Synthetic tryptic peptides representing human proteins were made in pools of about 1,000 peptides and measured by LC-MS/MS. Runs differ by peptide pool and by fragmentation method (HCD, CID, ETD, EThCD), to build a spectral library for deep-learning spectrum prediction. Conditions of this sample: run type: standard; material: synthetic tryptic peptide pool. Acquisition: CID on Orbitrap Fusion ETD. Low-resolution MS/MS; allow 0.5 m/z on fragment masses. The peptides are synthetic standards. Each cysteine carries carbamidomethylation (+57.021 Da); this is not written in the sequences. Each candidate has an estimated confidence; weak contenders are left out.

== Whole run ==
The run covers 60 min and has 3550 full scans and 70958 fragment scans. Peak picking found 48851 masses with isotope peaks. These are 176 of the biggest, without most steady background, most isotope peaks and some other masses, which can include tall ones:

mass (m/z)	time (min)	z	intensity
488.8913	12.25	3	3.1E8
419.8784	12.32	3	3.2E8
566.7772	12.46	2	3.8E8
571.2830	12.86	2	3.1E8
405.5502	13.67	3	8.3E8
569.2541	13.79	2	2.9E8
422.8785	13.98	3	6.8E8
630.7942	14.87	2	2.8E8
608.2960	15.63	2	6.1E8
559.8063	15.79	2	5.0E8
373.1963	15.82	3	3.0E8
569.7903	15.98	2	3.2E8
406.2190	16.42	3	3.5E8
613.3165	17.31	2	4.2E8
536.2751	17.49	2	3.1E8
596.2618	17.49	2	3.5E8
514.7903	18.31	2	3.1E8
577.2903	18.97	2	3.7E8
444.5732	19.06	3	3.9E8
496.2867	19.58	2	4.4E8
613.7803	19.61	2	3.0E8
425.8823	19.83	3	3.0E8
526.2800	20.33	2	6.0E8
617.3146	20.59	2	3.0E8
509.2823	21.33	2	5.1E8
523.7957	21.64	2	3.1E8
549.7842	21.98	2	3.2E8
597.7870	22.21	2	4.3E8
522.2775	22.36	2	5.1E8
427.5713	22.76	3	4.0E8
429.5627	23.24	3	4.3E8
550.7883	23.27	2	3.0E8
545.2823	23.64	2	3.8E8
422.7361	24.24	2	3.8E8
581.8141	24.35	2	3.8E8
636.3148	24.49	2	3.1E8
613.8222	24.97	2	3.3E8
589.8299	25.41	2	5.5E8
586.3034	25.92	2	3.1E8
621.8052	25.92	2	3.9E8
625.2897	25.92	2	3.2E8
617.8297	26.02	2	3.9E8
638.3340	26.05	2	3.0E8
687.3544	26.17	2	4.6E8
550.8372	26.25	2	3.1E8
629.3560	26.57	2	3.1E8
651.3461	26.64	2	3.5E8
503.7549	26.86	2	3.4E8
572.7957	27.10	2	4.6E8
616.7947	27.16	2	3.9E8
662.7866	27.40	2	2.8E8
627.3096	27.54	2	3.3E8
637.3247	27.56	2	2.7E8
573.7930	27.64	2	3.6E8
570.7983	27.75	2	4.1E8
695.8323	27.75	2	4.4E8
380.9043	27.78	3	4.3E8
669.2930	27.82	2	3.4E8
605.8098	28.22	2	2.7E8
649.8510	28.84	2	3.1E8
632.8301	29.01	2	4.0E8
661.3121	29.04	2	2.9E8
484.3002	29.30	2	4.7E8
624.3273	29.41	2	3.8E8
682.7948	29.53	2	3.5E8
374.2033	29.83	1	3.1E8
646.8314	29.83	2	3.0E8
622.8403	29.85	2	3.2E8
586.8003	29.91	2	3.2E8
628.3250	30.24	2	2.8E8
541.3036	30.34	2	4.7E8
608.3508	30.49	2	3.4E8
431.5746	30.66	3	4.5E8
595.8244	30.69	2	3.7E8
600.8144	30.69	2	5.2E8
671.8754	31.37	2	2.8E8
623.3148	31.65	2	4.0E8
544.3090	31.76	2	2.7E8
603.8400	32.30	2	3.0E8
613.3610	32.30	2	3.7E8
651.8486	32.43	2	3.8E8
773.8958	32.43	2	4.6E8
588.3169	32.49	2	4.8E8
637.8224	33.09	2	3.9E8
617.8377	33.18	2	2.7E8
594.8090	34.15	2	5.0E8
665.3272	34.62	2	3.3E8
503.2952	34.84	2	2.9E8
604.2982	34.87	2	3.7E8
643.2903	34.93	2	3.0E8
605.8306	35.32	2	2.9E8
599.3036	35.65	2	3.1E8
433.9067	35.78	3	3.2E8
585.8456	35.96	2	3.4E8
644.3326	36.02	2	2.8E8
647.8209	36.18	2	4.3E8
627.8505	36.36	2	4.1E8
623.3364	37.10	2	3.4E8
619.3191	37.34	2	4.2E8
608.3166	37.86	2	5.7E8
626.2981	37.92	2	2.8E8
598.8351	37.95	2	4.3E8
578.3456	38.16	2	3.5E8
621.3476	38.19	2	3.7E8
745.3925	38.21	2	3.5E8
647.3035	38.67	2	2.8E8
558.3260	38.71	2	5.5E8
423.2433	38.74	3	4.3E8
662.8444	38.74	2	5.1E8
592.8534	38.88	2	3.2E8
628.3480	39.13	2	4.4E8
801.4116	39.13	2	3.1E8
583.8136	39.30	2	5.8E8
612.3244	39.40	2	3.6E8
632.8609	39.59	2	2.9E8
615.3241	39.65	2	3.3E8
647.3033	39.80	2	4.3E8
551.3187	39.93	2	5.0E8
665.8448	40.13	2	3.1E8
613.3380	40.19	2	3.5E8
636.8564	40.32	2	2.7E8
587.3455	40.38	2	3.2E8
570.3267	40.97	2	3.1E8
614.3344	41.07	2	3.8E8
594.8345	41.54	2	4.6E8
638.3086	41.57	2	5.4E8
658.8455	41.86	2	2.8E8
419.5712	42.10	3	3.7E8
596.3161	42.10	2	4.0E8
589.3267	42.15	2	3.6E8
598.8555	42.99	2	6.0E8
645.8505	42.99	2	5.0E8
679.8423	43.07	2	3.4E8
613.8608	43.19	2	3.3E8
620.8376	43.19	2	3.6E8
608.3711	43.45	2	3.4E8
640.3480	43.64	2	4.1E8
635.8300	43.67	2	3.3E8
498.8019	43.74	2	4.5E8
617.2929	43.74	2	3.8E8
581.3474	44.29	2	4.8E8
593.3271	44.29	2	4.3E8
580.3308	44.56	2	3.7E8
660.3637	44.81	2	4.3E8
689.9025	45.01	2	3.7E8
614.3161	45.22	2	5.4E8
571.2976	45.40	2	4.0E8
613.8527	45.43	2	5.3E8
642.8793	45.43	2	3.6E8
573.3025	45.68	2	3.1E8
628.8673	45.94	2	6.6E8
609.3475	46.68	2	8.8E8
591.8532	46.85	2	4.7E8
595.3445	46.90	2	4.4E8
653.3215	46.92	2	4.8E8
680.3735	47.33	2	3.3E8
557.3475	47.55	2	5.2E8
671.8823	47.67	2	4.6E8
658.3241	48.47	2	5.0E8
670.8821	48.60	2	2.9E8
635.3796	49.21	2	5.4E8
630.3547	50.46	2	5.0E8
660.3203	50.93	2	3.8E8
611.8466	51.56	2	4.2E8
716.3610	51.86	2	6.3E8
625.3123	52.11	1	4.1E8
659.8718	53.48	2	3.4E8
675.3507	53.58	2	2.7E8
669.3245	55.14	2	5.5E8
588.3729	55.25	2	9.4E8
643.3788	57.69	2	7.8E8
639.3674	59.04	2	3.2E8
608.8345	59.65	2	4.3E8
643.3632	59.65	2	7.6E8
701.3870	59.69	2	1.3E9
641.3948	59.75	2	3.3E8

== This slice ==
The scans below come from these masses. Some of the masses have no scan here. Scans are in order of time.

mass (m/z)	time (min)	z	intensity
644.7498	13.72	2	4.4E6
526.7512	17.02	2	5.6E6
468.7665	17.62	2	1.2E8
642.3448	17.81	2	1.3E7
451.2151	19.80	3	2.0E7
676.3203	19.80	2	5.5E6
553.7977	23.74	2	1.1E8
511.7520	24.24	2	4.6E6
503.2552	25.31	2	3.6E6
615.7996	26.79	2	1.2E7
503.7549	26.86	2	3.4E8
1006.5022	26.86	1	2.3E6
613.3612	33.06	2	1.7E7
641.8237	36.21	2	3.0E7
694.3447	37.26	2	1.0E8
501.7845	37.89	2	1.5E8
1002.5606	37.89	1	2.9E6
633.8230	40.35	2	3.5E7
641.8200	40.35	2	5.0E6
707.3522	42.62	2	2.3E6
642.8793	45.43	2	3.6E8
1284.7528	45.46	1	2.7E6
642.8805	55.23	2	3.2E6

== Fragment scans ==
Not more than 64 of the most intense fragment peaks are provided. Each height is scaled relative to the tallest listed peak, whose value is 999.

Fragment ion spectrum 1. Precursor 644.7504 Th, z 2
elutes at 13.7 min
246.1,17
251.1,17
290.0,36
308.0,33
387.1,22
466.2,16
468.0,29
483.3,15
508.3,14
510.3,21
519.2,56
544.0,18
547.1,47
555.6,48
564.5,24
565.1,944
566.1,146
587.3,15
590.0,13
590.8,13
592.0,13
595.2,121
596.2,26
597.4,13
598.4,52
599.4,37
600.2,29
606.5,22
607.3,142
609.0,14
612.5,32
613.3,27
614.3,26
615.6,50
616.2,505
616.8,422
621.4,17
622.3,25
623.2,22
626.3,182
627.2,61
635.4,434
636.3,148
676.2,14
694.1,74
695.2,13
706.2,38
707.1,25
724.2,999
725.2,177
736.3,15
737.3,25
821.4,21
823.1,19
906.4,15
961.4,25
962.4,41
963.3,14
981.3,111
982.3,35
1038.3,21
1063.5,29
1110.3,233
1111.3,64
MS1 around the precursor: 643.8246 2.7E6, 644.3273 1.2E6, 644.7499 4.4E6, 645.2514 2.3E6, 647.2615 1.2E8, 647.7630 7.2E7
Peak labels: 308.0: y2, 468.0: y3, 565.1: y4, 694.1: y5, 1038.3: y8, 595.2: b5, 724.2: b6, 821.4: b7, 981.3: b8, 1110.3: b9, 290.0: y2-H2O, 547.1: y4-H2O, 706.2: b6-H2O, 635.4: precursor-H2O^2+, 566.1: y4 iso1, 596.2: b5 iso1, 695.2: y5 iso1, 725.2: b6 iso1, 982.3: b8 iso1, 1111.3: b9 iso1
Candidate peptides:
- IHSQEEPCEC [0.99]

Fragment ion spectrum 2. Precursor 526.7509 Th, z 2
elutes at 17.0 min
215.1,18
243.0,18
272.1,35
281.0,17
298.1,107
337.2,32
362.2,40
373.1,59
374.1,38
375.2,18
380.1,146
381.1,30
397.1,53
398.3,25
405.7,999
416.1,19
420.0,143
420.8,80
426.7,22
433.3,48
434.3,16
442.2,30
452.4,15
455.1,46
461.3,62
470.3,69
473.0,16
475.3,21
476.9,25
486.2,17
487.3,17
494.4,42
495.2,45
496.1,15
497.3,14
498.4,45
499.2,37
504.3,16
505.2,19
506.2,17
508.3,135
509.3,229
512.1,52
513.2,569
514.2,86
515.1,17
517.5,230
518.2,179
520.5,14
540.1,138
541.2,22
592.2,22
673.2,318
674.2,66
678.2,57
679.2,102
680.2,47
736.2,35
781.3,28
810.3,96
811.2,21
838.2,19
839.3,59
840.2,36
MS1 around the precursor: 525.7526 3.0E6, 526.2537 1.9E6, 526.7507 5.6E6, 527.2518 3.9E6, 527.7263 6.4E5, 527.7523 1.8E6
Peak labels: 272.1: y2, 513.2: y5, 673.2: y6, 337.2: y6^2+, 810.3: y7, 405.7: y7^2+, 470.3: y8^2+, 380.1: b3, 540.1: b4, 781.3: b7, 495.2: y5-H2O, 362.2: b3-H2O, 517.5: precursor-H2O^2+, 381.1: b3 iso1, 496.1: y5-H2O iso1, 514.2: y5 iso1, 541.2: b4 iso1, 674.2: y6 iso1, 811.2: y7 iso1
Candidate peptides:
- LEHCPGSPR [0.99]

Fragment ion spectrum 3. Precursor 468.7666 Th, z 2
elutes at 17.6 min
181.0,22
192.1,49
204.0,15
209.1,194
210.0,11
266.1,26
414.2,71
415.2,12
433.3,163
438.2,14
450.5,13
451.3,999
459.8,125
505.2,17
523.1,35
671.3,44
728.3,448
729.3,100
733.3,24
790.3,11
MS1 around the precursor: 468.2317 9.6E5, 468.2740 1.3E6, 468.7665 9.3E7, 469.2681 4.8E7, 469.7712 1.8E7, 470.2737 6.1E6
Peak labels: 204.0: y2, 414.2: y4, 671.3: y7, 728.3: y8, 433.3: y9^2+, 209.1: b2, 266.1: b3, 523.1: b6, 733.3: b8, 790.3: b9, 192.1: b2-NH3, 505.2: b6-H2O, 181.0: a2, 459.8: precursor-H2O^2+, 415.2: y4 iso1, 729.3: y8 iso1
Candidate peptides:
- AHGGSIPLGK [0.99]

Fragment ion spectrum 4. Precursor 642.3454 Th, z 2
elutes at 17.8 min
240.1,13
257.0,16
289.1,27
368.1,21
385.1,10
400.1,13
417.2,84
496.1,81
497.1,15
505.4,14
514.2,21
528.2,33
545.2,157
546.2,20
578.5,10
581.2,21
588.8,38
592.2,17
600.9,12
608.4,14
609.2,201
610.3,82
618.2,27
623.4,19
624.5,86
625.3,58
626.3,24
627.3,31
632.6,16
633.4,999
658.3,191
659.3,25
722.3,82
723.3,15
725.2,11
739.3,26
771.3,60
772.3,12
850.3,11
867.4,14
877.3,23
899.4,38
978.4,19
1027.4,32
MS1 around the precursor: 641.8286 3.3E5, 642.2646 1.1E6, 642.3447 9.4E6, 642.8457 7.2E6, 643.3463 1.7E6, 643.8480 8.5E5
Peak labels: 289.1: y2, 417.2: y3, 545.2: y4, 658.3: y5, 771.3: y6, 899.4: y7, 1027.4: y8, 514.2: y8^2+, 626.3: b5, 739.3: b6, 867.4: b7, 528.2: y4-NH3, 368.1: b3-NH3, 496.1: b4-NH3, 609.2: b5-NH3, 722.3: b6-NH3, 633.4: precursor-H2O^2+, 497.1: b4-NH3 iso1, 546.2: y4 iso1, 610.3: b5-NH3 iso1, 659.3: y5 iso1, 723.3: b6-NH3 iso1, 772.3: y6 iso1
Candidate peptides:
- QQQQILQQNR [0.99]

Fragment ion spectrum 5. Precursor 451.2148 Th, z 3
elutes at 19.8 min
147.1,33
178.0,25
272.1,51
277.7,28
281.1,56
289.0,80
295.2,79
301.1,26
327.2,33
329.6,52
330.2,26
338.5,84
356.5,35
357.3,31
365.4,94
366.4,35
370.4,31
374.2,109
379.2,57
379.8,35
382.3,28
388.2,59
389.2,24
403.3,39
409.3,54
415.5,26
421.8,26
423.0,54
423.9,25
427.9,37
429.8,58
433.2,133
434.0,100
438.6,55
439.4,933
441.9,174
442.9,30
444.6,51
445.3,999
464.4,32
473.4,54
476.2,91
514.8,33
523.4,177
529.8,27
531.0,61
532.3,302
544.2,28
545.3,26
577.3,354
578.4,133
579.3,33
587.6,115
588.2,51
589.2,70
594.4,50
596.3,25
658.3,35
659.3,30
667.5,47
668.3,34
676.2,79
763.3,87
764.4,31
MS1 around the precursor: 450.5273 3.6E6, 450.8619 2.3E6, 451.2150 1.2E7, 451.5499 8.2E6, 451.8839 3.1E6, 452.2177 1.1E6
Peak labels: 147.1: y1, 476.2: y4, 577.3: y5, 763.3: y7, 382.3: y7^2+, 532.3: y9^2+, 596.3: y10^2+, 289.0: b2, 589.2: b4, 438.6: b7^2+, 523.4: y9-H2O^2+, 338.5: b5^2+ or y6^2+, 445.3: precursor-H2O^3+, 578.4: y5 iso1, 764.4: y7 iso1
Candidate peptides:
- CQYHSVTSLEK [0.99]

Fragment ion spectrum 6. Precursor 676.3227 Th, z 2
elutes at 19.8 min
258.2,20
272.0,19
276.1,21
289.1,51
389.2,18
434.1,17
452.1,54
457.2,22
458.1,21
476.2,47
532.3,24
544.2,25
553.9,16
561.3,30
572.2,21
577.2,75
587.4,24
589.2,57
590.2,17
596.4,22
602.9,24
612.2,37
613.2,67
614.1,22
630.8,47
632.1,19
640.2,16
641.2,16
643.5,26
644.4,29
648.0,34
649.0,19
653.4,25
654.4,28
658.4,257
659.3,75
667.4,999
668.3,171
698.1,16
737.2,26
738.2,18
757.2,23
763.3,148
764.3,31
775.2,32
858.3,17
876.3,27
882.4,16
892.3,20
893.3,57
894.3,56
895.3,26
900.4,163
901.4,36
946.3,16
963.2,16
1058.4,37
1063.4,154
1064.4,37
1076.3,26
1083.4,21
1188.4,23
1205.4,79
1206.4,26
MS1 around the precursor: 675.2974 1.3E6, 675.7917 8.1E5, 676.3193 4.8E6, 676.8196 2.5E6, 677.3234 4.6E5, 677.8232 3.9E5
The same neutral mass as scan 5, in a different charge state and at about the same time. Recurring here: that scan's b2, b4, y4, y5, y7, y9^2+ and y10^2+.
Peak labels: 276.1: y2, 389.2: y3, 476.2: y4, 577.2: y5, 763.3: y7, 900.4: y8, 1063.4: y9, 532.3: y9^2+, 596.4: y10^2+, 289.1: b2, 452.1: b3, 589.2: b4, 775.2: b6, 876.3: b7, 1076.3: b9, 1205.4: b10, 658.4: y6-H2O, 882.4: y8-H2O, 272.0: b2-NH3, 572.2: b4-NH3, 757.2: b6-H2O, 858.3: b7-H2O, 946.3: b8-NH3, 1058.4: b9-H2O, 1188.4: b10-NH3, 667.4: precursor-H2O^2+, 590.2: b4 iso1, 764.3: y7 iso1, 901.4: y8 iso1, 1064.4: y9 iso1, 1206.4: b10 iso1
Candidate peptides:
- CQYHSVTSLEK [0.90]

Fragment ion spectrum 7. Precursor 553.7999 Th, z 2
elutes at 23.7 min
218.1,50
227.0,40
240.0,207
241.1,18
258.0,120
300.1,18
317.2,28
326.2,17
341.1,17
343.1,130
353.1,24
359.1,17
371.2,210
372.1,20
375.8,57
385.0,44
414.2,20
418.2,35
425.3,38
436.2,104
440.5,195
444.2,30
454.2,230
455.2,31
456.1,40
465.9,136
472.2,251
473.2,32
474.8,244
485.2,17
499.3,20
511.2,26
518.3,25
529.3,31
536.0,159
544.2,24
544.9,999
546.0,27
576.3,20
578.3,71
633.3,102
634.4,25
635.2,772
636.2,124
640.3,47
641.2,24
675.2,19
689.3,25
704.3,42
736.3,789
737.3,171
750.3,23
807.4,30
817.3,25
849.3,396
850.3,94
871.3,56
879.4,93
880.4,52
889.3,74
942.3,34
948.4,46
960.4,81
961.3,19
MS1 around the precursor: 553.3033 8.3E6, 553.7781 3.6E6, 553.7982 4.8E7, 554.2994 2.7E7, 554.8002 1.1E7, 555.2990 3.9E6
Peak labels: 218.1: y2, 317.2: y3, 418.2: y4, 578.3: y5, 635.2: y6, 736.3: y7, 849.3: y8, 425.3: y8^2+, 948.4: y9, 474.8: y9^2+, 518.3: y10^2+, 258.0: b3, 371.2: b4, 472.2: b5, 529.3: b6, 689.3: b7, 889.3: b9, 960.4: b10, 465.9: y9-H2O^2+, 240.0: b3-H2O, 353.1: b4-H2O, 454.2: b5-H2O, 511.2: b6-H2O, 871.3: b9-H2O, 942.3: b10-H2O, 343.1: a4, 444.2: a5, 544.9: precursor-H2O^2+, 372.1: b4 iso1, 455.2: b5-H2O iso1, 473.2: b5 iso1, 636.2: y6 iso1, 737.3: y7 iso1, 850.3: y8 iso1, 961.3: b10 iso1
Candidate peptides:
- ASVLTGCTVAK [0.99]

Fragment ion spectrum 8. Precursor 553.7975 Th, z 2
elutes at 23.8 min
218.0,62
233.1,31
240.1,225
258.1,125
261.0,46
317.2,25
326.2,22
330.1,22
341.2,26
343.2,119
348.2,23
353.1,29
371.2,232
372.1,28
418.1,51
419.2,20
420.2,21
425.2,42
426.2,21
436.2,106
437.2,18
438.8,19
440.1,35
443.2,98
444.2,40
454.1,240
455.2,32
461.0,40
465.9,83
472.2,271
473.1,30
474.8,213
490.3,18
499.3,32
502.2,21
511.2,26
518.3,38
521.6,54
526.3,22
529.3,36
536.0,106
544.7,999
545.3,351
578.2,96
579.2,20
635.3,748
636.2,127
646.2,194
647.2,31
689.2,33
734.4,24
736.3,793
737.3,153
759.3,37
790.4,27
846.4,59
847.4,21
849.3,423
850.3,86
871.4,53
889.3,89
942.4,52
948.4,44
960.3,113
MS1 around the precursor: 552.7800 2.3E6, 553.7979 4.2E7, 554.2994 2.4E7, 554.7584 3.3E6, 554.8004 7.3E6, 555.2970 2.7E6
Same precursor as scan 7 and at about the same time. Recurring here: that scan's y5, y6, y7, y8, y8^2+, y9, y9^2+ and y10^2+.
Peak labels: 218.0: y2, 317.2: y3, 418.1: y4, 578.2: y5, 635.3: y6, 736.3: y7, 849.3: y8, 425.2: y8^2+, 948.4: y9, 474.8: y9^2+, 518.3: y10^2+, 258.1: b3, 371.2: b4, 472.2: b5, 529.3: b6, 689.2: b7, 790.4: b8, 889.3: b9, 960.3: b10, 465.9: y9-H2O^2+, 240.1: b3-H2O, 353.1: b4-H2O, 454.1: b5-H2O, 511.2: b6-H2O, 871.4: b9-H2O, 942.4: b10-H2O, 343.2: a4, 544.7: precursor-H2O^2+, 372.1: b4 iso1, 455.2: b5-H2O iso1, 473.1: b5 iso1, 579.2: y5 iso1, 636.2: y6 iso1, 737.3: y7 iso1, 850.3: y8 iso1
Candidate peptides:
- ASVLTGCTVAK [0.99]

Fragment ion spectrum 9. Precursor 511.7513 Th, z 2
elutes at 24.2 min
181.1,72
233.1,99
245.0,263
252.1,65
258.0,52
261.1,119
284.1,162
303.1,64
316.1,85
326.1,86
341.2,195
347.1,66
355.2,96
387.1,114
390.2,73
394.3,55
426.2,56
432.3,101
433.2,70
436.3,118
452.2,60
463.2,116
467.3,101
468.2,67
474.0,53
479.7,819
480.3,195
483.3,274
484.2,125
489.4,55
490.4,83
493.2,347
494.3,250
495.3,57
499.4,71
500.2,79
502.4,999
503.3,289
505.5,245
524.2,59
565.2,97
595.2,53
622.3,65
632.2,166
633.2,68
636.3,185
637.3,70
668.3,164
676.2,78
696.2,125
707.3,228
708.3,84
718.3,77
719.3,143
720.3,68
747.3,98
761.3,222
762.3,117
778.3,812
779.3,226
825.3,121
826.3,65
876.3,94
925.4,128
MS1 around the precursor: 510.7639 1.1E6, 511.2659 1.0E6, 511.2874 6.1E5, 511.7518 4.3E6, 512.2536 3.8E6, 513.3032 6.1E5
Peak labels: 347.1: y3, 494.3: y4, 565.2: y5, 636.3: y6, 707.3: y7, 778.3: y8, 925.4: y9, 463.2: y9^2+, 245.0: b2, 316.1: b3, 387.1: b4, 676.2: b7, 747.3: b8, 876.3: b9, 258.0: y2-H2O, 761.3: y8-NH3, 719.3: a8, 502.4: precursor-H2O^2+, 495.3: y4 iso1, 637.3: y6 iso1, 708.3: y7 iso1, 762.3: y8-NH3 iso1, 779.3: y8 iso1
Candidate peptides:
- PM[Oxidation]AAAAFAEK [0.99]

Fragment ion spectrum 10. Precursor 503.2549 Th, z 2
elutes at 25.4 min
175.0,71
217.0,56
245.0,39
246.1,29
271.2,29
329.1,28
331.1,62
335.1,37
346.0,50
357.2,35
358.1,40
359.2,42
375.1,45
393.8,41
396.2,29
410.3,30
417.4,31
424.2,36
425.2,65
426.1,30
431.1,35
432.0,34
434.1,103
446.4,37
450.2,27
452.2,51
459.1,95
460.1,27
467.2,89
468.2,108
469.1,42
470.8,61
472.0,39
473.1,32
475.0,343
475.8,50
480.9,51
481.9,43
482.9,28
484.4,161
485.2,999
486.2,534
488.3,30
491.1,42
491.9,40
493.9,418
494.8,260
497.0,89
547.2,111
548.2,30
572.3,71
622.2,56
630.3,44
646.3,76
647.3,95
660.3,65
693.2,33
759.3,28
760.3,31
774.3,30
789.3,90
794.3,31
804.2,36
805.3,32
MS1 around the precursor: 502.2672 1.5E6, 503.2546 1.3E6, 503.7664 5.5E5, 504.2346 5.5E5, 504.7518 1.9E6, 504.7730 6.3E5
Peak labels: 175.0: y1, 335.1: y2, 434.1: y3, 547.2: y4, 660.3: y5, 789.3: y6, 217.0: b2, 346.0: b3, 459.1: b4, 572.3: b5, 493.9: precursor-H2O^2+, 460.1: b4 iso1, 548.2: y4 iso1
Candidate peptides:
- SEEIIVCR [0.99]

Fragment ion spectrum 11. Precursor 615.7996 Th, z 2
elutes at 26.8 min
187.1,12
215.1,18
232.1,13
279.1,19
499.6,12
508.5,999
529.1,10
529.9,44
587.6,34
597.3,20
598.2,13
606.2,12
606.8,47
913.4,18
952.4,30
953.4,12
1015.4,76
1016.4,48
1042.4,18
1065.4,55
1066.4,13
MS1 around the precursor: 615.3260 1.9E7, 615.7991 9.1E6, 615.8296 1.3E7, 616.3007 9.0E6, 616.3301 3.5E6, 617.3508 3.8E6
Peak labels: 279.1: y2, 952.4: b8, 1065.4: b9, 606.8: precursor-H2O^2+, 953.4: b8 iso1, 1066.4: b9 iso1
Candidate peptides:
- TSEYKTEIIM[Oxidation] [0.85]

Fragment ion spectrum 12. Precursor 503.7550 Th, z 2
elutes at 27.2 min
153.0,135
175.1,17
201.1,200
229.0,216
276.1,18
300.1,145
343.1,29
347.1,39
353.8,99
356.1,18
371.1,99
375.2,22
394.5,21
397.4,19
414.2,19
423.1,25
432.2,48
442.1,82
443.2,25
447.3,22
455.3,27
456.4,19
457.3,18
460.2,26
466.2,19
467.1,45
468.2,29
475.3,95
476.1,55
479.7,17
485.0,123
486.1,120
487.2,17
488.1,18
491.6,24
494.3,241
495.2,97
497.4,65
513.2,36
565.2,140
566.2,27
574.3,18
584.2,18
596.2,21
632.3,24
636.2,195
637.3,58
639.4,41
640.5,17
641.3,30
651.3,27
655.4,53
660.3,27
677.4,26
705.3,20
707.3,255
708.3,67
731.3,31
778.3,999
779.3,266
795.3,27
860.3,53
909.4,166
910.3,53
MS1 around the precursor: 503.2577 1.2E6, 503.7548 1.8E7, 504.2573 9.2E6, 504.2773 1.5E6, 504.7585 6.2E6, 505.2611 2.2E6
Compared with scan 9, this peptide measures about 15.99 Da lighter. Shared peaks include that scan's y3, y4, y5, y6, y7 and y8. Moved by the same mass: scan 9's b2 to 229.0, b3 to 300.1, b4 to 371.1, b7 to 660.3, b8 to 731.3.
Peak labels: 276.1: y2, 347.1: y3, 494.3: y4, 565.2: y5, 636.2: y6, 707.3: y7, 778.3: y8, 909.4: y9, 455.3: y9^2+, 229.0: b2, 300.1: b3, 371.1: b4, 442.1: b5, 513.2: b6, 660.3: b7, 731.3: b8, 860.3: b9, 201.1: a2, 343.1: a4, 443.2: b5 iso1, 566.2: y5 iso1, 637.3: y6 iso1, 708.3: y7 iso1, 779.3: y8 iso1, 910.3: y9 iso1
Candidate peptides:
- PMAAAAFAEK [0.99]

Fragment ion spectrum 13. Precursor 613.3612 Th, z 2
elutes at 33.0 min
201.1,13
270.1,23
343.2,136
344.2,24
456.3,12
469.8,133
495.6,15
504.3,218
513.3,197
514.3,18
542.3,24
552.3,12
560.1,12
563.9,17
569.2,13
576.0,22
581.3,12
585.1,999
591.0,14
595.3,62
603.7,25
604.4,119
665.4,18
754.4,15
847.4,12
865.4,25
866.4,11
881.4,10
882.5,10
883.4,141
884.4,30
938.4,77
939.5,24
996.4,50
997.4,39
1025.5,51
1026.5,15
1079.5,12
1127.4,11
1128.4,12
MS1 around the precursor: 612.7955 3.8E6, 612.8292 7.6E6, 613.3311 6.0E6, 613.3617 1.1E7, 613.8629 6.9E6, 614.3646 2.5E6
Peak labels: 343.2: y3, 938.4: y9, 469.8: y9^2+, 1025.5: y10, 513.3: y10^2+, 883.4: b9, 1079.5: b11, 504.3: y10-H2O^2+, 270.1: b3-H2O, 865.4: b9-H2O, 604.4: precursor-H2O^2+, 884.4: b9 iso1, 939.5: y9 iso1, 1026.5: y10 iso1
Candidate peptides:
- VTSPSGQLIPVK [0.99]

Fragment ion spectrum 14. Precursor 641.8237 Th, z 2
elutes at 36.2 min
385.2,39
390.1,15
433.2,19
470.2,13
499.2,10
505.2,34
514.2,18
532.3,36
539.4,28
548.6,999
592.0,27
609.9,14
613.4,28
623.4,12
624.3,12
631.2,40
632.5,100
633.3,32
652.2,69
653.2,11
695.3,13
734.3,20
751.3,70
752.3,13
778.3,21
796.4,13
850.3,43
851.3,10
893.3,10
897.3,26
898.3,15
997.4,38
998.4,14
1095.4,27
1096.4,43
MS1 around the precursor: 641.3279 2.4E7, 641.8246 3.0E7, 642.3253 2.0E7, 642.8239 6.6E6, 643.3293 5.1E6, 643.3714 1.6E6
Peak labels: 390.1: y3, 505.2: y4, 652.2: y5, 751.3: y6, 850.3: y7, 997.4: y8, 1096.4: y9, 548.6: y9^2+, 532.3: b5, 631.2: b6, 778.3: b7, 613.4: b6-H2O, 632.5: precursor-H2O^2+, 653.2: y5 iso1, 752.3: y6 iso1, 851.3: y7 iso1, 998.4: y8 iso1
Candidate peptides:
- SVVM[Oxidation]VVFDNEK [0.99]

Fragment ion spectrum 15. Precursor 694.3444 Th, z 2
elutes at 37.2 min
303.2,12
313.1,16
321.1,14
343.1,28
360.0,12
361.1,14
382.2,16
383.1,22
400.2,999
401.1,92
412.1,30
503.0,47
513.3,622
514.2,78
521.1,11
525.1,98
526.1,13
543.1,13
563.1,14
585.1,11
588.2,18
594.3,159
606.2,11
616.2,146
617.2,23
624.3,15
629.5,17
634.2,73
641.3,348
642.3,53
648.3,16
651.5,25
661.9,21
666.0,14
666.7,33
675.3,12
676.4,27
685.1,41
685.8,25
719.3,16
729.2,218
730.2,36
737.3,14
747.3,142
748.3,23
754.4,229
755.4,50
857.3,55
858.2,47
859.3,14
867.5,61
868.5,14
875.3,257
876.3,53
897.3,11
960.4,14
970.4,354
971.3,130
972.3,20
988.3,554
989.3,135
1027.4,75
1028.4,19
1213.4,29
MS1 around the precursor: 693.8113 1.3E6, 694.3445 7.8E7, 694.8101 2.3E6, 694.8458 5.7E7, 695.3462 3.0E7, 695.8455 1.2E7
Peak labels: 303.2: y2, 400.2: y3, 513.3: y4, 641.3: y5, 754.4: y6, 867.5: y7, 1027.4: y8, 594.3: y9^2+, 634.2: b5, 747.3: b6, 875.3: b7, 988.3: b8, 1213.4: b10, 383.1: y3-NH3, 343.1: b3-H2O, 503.0: b4-H2O, 616.2: b5-H2O, 729.2: b6-H2O, 857.3: b7-H2O, 970.4: b8-H2O, 401.1: y3 iso1, 642.3: y5 iso1, 748.3: b6 iso1, 755.4: y6 iso1, 868.5: y7 iso1, 876.3: b7 iso1, 971.3: b8-H2O iso1, 989.3: b8 iso1, 1028.4: y8 iso1
Candidate peptides:
- EACCLLQLPQR [0.99]

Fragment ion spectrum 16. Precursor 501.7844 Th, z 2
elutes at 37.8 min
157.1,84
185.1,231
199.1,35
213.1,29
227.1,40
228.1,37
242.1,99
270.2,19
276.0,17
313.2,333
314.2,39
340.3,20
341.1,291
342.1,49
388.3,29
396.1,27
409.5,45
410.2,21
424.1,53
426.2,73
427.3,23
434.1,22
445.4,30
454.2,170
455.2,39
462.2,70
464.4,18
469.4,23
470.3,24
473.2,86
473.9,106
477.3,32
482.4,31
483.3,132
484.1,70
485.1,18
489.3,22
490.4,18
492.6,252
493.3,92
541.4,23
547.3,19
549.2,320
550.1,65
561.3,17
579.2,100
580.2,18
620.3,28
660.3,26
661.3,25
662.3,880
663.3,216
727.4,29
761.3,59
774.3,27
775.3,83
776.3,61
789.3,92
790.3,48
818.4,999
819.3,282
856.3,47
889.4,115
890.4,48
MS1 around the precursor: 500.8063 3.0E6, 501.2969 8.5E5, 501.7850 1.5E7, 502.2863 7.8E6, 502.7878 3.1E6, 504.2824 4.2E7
Peak labels: 276.0: y2, 462.2: y3, 549.2: y4, 662.3: y5, 761.3: y6, 818.4: y7, 889.4: y8, 185.1: b2, 242.1: b3, 341.1: b4, 454.2: b5, 541.4: b6, 727.4: b7, 856.3: b8, 157.1: a2, 313.2: a4, 426.2: a5, 492.6: precursor-H2O^2+, 455.2: b5 iso1, 550.1: y4 iso1, 663.3: y5 iso1, 819.3: y7 iso1, 890.4: y8 iso1
Candidate peptides:
- LAGVLSWEK [0.99]

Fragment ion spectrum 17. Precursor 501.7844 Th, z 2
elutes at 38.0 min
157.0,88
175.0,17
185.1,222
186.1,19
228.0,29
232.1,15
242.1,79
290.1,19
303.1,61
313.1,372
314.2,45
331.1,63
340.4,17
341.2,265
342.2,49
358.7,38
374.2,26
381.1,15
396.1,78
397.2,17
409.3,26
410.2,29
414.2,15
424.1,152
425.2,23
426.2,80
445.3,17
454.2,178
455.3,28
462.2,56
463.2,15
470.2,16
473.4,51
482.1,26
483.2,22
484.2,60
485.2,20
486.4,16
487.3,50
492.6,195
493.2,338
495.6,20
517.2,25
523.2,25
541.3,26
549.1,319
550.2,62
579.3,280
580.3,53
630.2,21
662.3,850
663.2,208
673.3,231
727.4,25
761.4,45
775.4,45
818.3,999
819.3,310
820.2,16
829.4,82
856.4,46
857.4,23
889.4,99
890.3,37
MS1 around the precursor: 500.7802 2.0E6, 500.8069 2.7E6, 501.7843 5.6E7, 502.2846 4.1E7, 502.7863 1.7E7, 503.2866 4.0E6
Same precursor as scan 16 and at about the same time. Shared peaks include scan 16's b7, b8, y3, y4, y5, y6, y7 and y8.
Peak labels: 462.2: y3, 549.1: y4, 662.3: y5, 761.4: y6, 818.3: y7, 889.4: y8, 185.1: b2, 242.1: b3, 341.2: b4, 454.2: b5, 541.3: b6, 727.4: b7, 856.4: b8, 523.2: b6-H2O, 157.0: a2, 313.1: a4, 426.2: a5, 493.2: precursor-H2O^2+, 455.3: b5 iso1, 463.2: y3 iso1, 550.2: y4 iso1, 663.2: y5 iso1, 819.3: y7 iso1, 857.4: b8 iso1, 890.3: y8 iso1
Candidate peptides:
- LAGVLSWEK [0.99]

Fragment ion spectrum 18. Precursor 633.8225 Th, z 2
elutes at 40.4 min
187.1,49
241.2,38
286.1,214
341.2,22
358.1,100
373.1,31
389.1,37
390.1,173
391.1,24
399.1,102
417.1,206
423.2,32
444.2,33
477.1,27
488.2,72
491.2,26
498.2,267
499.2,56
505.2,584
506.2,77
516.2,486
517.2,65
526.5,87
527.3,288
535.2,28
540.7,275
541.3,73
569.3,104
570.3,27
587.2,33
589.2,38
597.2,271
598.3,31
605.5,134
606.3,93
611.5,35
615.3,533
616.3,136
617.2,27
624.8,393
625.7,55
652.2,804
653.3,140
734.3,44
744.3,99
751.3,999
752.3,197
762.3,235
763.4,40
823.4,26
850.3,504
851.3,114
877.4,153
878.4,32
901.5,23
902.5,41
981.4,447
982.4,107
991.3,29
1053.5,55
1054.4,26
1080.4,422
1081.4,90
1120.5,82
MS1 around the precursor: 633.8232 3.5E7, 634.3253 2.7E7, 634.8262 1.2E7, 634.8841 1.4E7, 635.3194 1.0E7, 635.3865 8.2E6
Compared with scan 14, the neutral mass is about 16.00 Da lighter. Recurring here: that scan's y3, y4, y5, y6 and y7. Shifted by that mass: that scan's b5 to 516.2, b6 to 615.3, b7 to 762.3, y8 to 981.4, y9 to 1080.4.
Peak labels: 390.1: y3, 505.2: y4, 652.2: y5, 751.3: y6, 850.3: y7, 981.4: y8, 491.2: y8^2+, 1080.4: y9, 540.7: y9^2+, 187.1: b2, 286.1: b3, 417.1: b4, 516.2: b5, 615.3: b6, 762.3: b7, 877.4: b8, 991.3: b9, 1120.5: b10, 373.1: y3-NH3, 399.1: b4-H2O, 498.2: b5-H2O, 597.2: b6-H2O, 744.3: b7-H2O, 389.1: a4, 624.8: precursor-H2O^2+, 391.1: y3 iso1, 499.2: b5-H2O iso1, 506.2: y4 iso1, 517.2: b5 iso1, 616.3: b6 iso1, 653.3: y5 iso1, 752.3: y6 iso1, 763.4: b7 iso1, 851.3: y7 iso1, 878.4: b8 iso1, 982.4: y8 iso1, 1081.4: y9 iso1
Candidate peptides:
- SVVMVVFDNEK [0.99]

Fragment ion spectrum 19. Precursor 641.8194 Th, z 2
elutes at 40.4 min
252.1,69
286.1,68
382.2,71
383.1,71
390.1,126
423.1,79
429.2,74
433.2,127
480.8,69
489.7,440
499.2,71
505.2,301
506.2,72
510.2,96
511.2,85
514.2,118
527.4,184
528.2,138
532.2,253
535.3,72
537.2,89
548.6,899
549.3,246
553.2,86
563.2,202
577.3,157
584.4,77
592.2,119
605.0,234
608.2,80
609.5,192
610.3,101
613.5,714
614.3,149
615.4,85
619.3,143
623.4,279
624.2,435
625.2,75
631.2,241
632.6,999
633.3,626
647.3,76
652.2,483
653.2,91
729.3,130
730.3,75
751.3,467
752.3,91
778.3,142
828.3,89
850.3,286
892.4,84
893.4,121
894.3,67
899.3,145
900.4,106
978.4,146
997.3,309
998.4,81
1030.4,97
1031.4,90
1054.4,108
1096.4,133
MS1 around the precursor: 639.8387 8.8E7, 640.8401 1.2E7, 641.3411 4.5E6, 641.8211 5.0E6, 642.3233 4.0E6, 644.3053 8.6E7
Same precursor as scan 14, but 4 min later. Recurring here: scan 14's y3, y4, y5, y6, y7, y8, y9 and y9^2+.
Peak labels: 390.1: y3, 505.2: y4, 652.2: y5, 751.3: y6, 850.3: y7, 997.3: y8, 499.2: y8^2+, 1096.4: y9, 548.6: y9^2+, 286.1: b3, 433.2: b4, 532.2: b5, 631.2: b6, 778.3: b7, 893.4: b8, 514.2: b5-H2O, 632.6: precursor-H2O^2+, 506.2: y4 iso1, 653.2: y5 iso1, 752.3: y6 iso1, 894.3: b8 iso1, 998.4: y8 iso1
Candidate peptides:
- SVVM[Oxidation]VVFDNEK [0.99]

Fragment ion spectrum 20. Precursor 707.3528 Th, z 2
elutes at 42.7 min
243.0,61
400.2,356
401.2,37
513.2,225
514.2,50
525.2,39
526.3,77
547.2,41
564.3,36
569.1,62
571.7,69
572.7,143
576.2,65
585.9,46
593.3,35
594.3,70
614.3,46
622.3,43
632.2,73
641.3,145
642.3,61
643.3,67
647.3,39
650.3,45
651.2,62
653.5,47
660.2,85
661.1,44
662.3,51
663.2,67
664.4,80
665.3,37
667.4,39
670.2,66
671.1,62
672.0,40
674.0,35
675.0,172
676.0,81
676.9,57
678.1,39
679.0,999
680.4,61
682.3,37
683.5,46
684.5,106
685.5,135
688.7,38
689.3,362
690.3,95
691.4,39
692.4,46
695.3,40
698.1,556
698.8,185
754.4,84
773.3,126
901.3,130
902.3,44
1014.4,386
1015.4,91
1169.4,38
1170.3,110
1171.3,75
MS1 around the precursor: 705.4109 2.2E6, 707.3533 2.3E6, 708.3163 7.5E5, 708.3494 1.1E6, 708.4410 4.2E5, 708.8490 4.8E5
Against scan 15, this peptide measures about 26.02 Da heavier. Shared peaks include that scan's y3, y4, y5, y6 and y9^2+. Shifted by that mass: that scan's b5 to 660.2, b6 to 773.3, b7 to 901.3, b8 to 1014.4.
Peak labels: 400.2: y3, 513.2: y4, 641.3: y5, 754.4: y6, 594.3: y9^2+, 547.2: b4, 660.2: b5, 773.3: b6, 901.3: b7, 1014.4: b8, 632.2: a5, 698.1: precursor-H2O^2+, 401.2: y3 iso1, 642.3: y5 iso1, 661.1: b5 iso1, 902.3: b7 iso1, 1015.4: b8 iso1
Candidate peptides:
- [Delta:H(2)C(2)]-EACCLLQLPQR [0.90]

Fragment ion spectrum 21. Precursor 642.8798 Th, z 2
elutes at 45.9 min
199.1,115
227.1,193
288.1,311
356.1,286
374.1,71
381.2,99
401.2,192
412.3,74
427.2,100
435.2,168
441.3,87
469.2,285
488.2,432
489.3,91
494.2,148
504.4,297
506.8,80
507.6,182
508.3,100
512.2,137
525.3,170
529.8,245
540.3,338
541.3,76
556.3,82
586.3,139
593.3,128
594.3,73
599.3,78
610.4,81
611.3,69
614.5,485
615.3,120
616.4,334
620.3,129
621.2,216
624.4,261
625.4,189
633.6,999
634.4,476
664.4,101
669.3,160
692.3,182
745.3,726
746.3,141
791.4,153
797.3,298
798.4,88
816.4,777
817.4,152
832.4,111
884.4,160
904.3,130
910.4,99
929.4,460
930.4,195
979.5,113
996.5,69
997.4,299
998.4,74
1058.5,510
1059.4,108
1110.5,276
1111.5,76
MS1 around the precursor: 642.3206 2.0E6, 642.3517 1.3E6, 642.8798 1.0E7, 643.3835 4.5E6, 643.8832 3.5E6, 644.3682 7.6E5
Peak labels: 288.1: y2, 401.2: y3, 488.2: y4, 616.4: y5, 745.3: y6, 816.4: y7, 929.4: y8, 1058.5: y9, 529.8: y9^2+, 586.3: y10^2+, 227.1: b2, 356.1: b3, 469.2: b4, 540.3: b5, 669.3: b6, 797.3: b7, 884.4: b8, 997.4: b9, 1110.5: b10, 599.3: y5-NH3, 979.5: b9-H2O, 199.1: a2, 441.3: a4, 512.2: a5, 633.6: precursor-H2O^2+, 489.3: y4 iso1, 541.3: b5 iso1, 746.3: y6 iso1, 798.4: b7 iso1, 817.4: y7 iso1, 930.4: y8 iso1, 998.4: b9 iso1, 1059.4: y9 iso1, 1111.5: b10 iso1
Candidate peptides:
- LLELAEQSLLR [0.99]

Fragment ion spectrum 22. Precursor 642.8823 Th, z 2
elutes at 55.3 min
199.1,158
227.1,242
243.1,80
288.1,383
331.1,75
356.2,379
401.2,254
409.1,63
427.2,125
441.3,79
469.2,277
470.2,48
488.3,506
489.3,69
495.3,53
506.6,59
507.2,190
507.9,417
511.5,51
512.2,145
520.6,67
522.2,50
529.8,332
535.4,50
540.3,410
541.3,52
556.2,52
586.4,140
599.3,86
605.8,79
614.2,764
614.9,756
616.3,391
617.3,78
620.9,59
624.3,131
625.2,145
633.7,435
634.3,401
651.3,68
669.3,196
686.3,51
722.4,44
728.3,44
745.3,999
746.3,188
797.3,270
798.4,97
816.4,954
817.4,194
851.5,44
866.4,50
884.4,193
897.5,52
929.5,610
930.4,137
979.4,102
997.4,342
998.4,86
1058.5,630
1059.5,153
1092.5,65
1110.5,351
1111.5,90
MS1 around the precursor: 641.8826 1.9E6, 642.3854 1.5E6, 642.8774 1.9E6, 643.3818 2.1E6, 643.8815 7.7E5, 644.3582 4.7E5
Same precursor as scan 21, but 9 min later. Shared peaks include scan 21's y4, y5, y6, y7, y8, y9, y9^2+ and y10^2+.
Peak labels: 288.1: y2, 401.2: y3, 488.3: y4, 616.3: y5, 745.3: y6, 816.4: y7, 929.5: y8, 1058.5: y9, 529.8: y9^2+, 586.4: y10^2+, 227.1: b2, 356.2: b3, 469.2: b4, 540.3: b5, 669.3: b6, 797.3: b7, 884.4: b8, 997.4: b9, 1110.5: b10, 599.3: y5-NH3, 728.3: y6-NH3, 522.2: b5-H2O, 651.3: b6-H2O, 866.4: b8-H2O, 979.4: b9-H2O, 1092.5: b10-H2O, 199.1: a2, 441.3: a4, 512.2: a5, 633.7: precursor-H2O^2+, 489.3: y4 iso1, 541.3: b5 iso1, 617.3: y5 iso1, 746.3: y6 iso1, 817.4: y7 iso1, 930.4: y8 iso1, 998.4: b9 iso1, 1059.5: y9 iso1, 1111.5: b10 iso1
Candidate peptides:
- LLELAEQSLLR [0.99]

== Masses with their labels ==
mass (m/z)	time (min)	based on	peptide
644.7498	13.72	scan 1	IHSQEEPCEC
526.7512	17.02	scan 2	LEHCPGSPR
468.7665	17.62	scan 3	AHGGSIPLGK
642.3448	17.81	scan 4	QQQQILQQNR
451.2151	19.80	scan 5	CQYHSVTSLEK
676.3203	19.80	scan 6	CQYHSVTSLEK
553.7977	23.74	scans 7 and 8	ASVLTGCTVAK
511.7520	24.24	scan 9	PM[Oxidation]AAAAFAEK
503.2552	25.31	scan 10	SEEIIVCR
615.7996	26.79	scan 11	TSEYKTEIIM[Oxidation]
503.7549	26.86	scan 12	PMAAAAFAEK
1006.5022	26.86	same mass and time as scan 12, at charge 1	PMAAAAFAEK
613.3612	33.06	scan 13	VTSPSGQLIPVK
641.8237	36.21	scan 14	SVVM[Oxidation]VVFDNEK
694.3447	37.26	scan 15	EACCLLQLPQR
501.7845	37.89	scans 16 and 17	LAGVLSWEK
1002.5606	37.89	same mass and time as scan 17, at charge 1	LAGVLSWEK
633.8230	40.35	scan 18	SVVMVVFDNEK
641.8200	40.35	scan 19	SVVM[Oxidation]VVFDNEK
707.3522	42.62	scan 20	[Delta:H(2)C(2)]-EACCLLQLPQR
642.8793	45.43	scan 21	LLELAEQSLLR
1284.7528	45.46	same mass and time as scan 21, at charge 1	LLELAEQSLLR
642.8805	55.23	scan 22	LLELAEQSLLR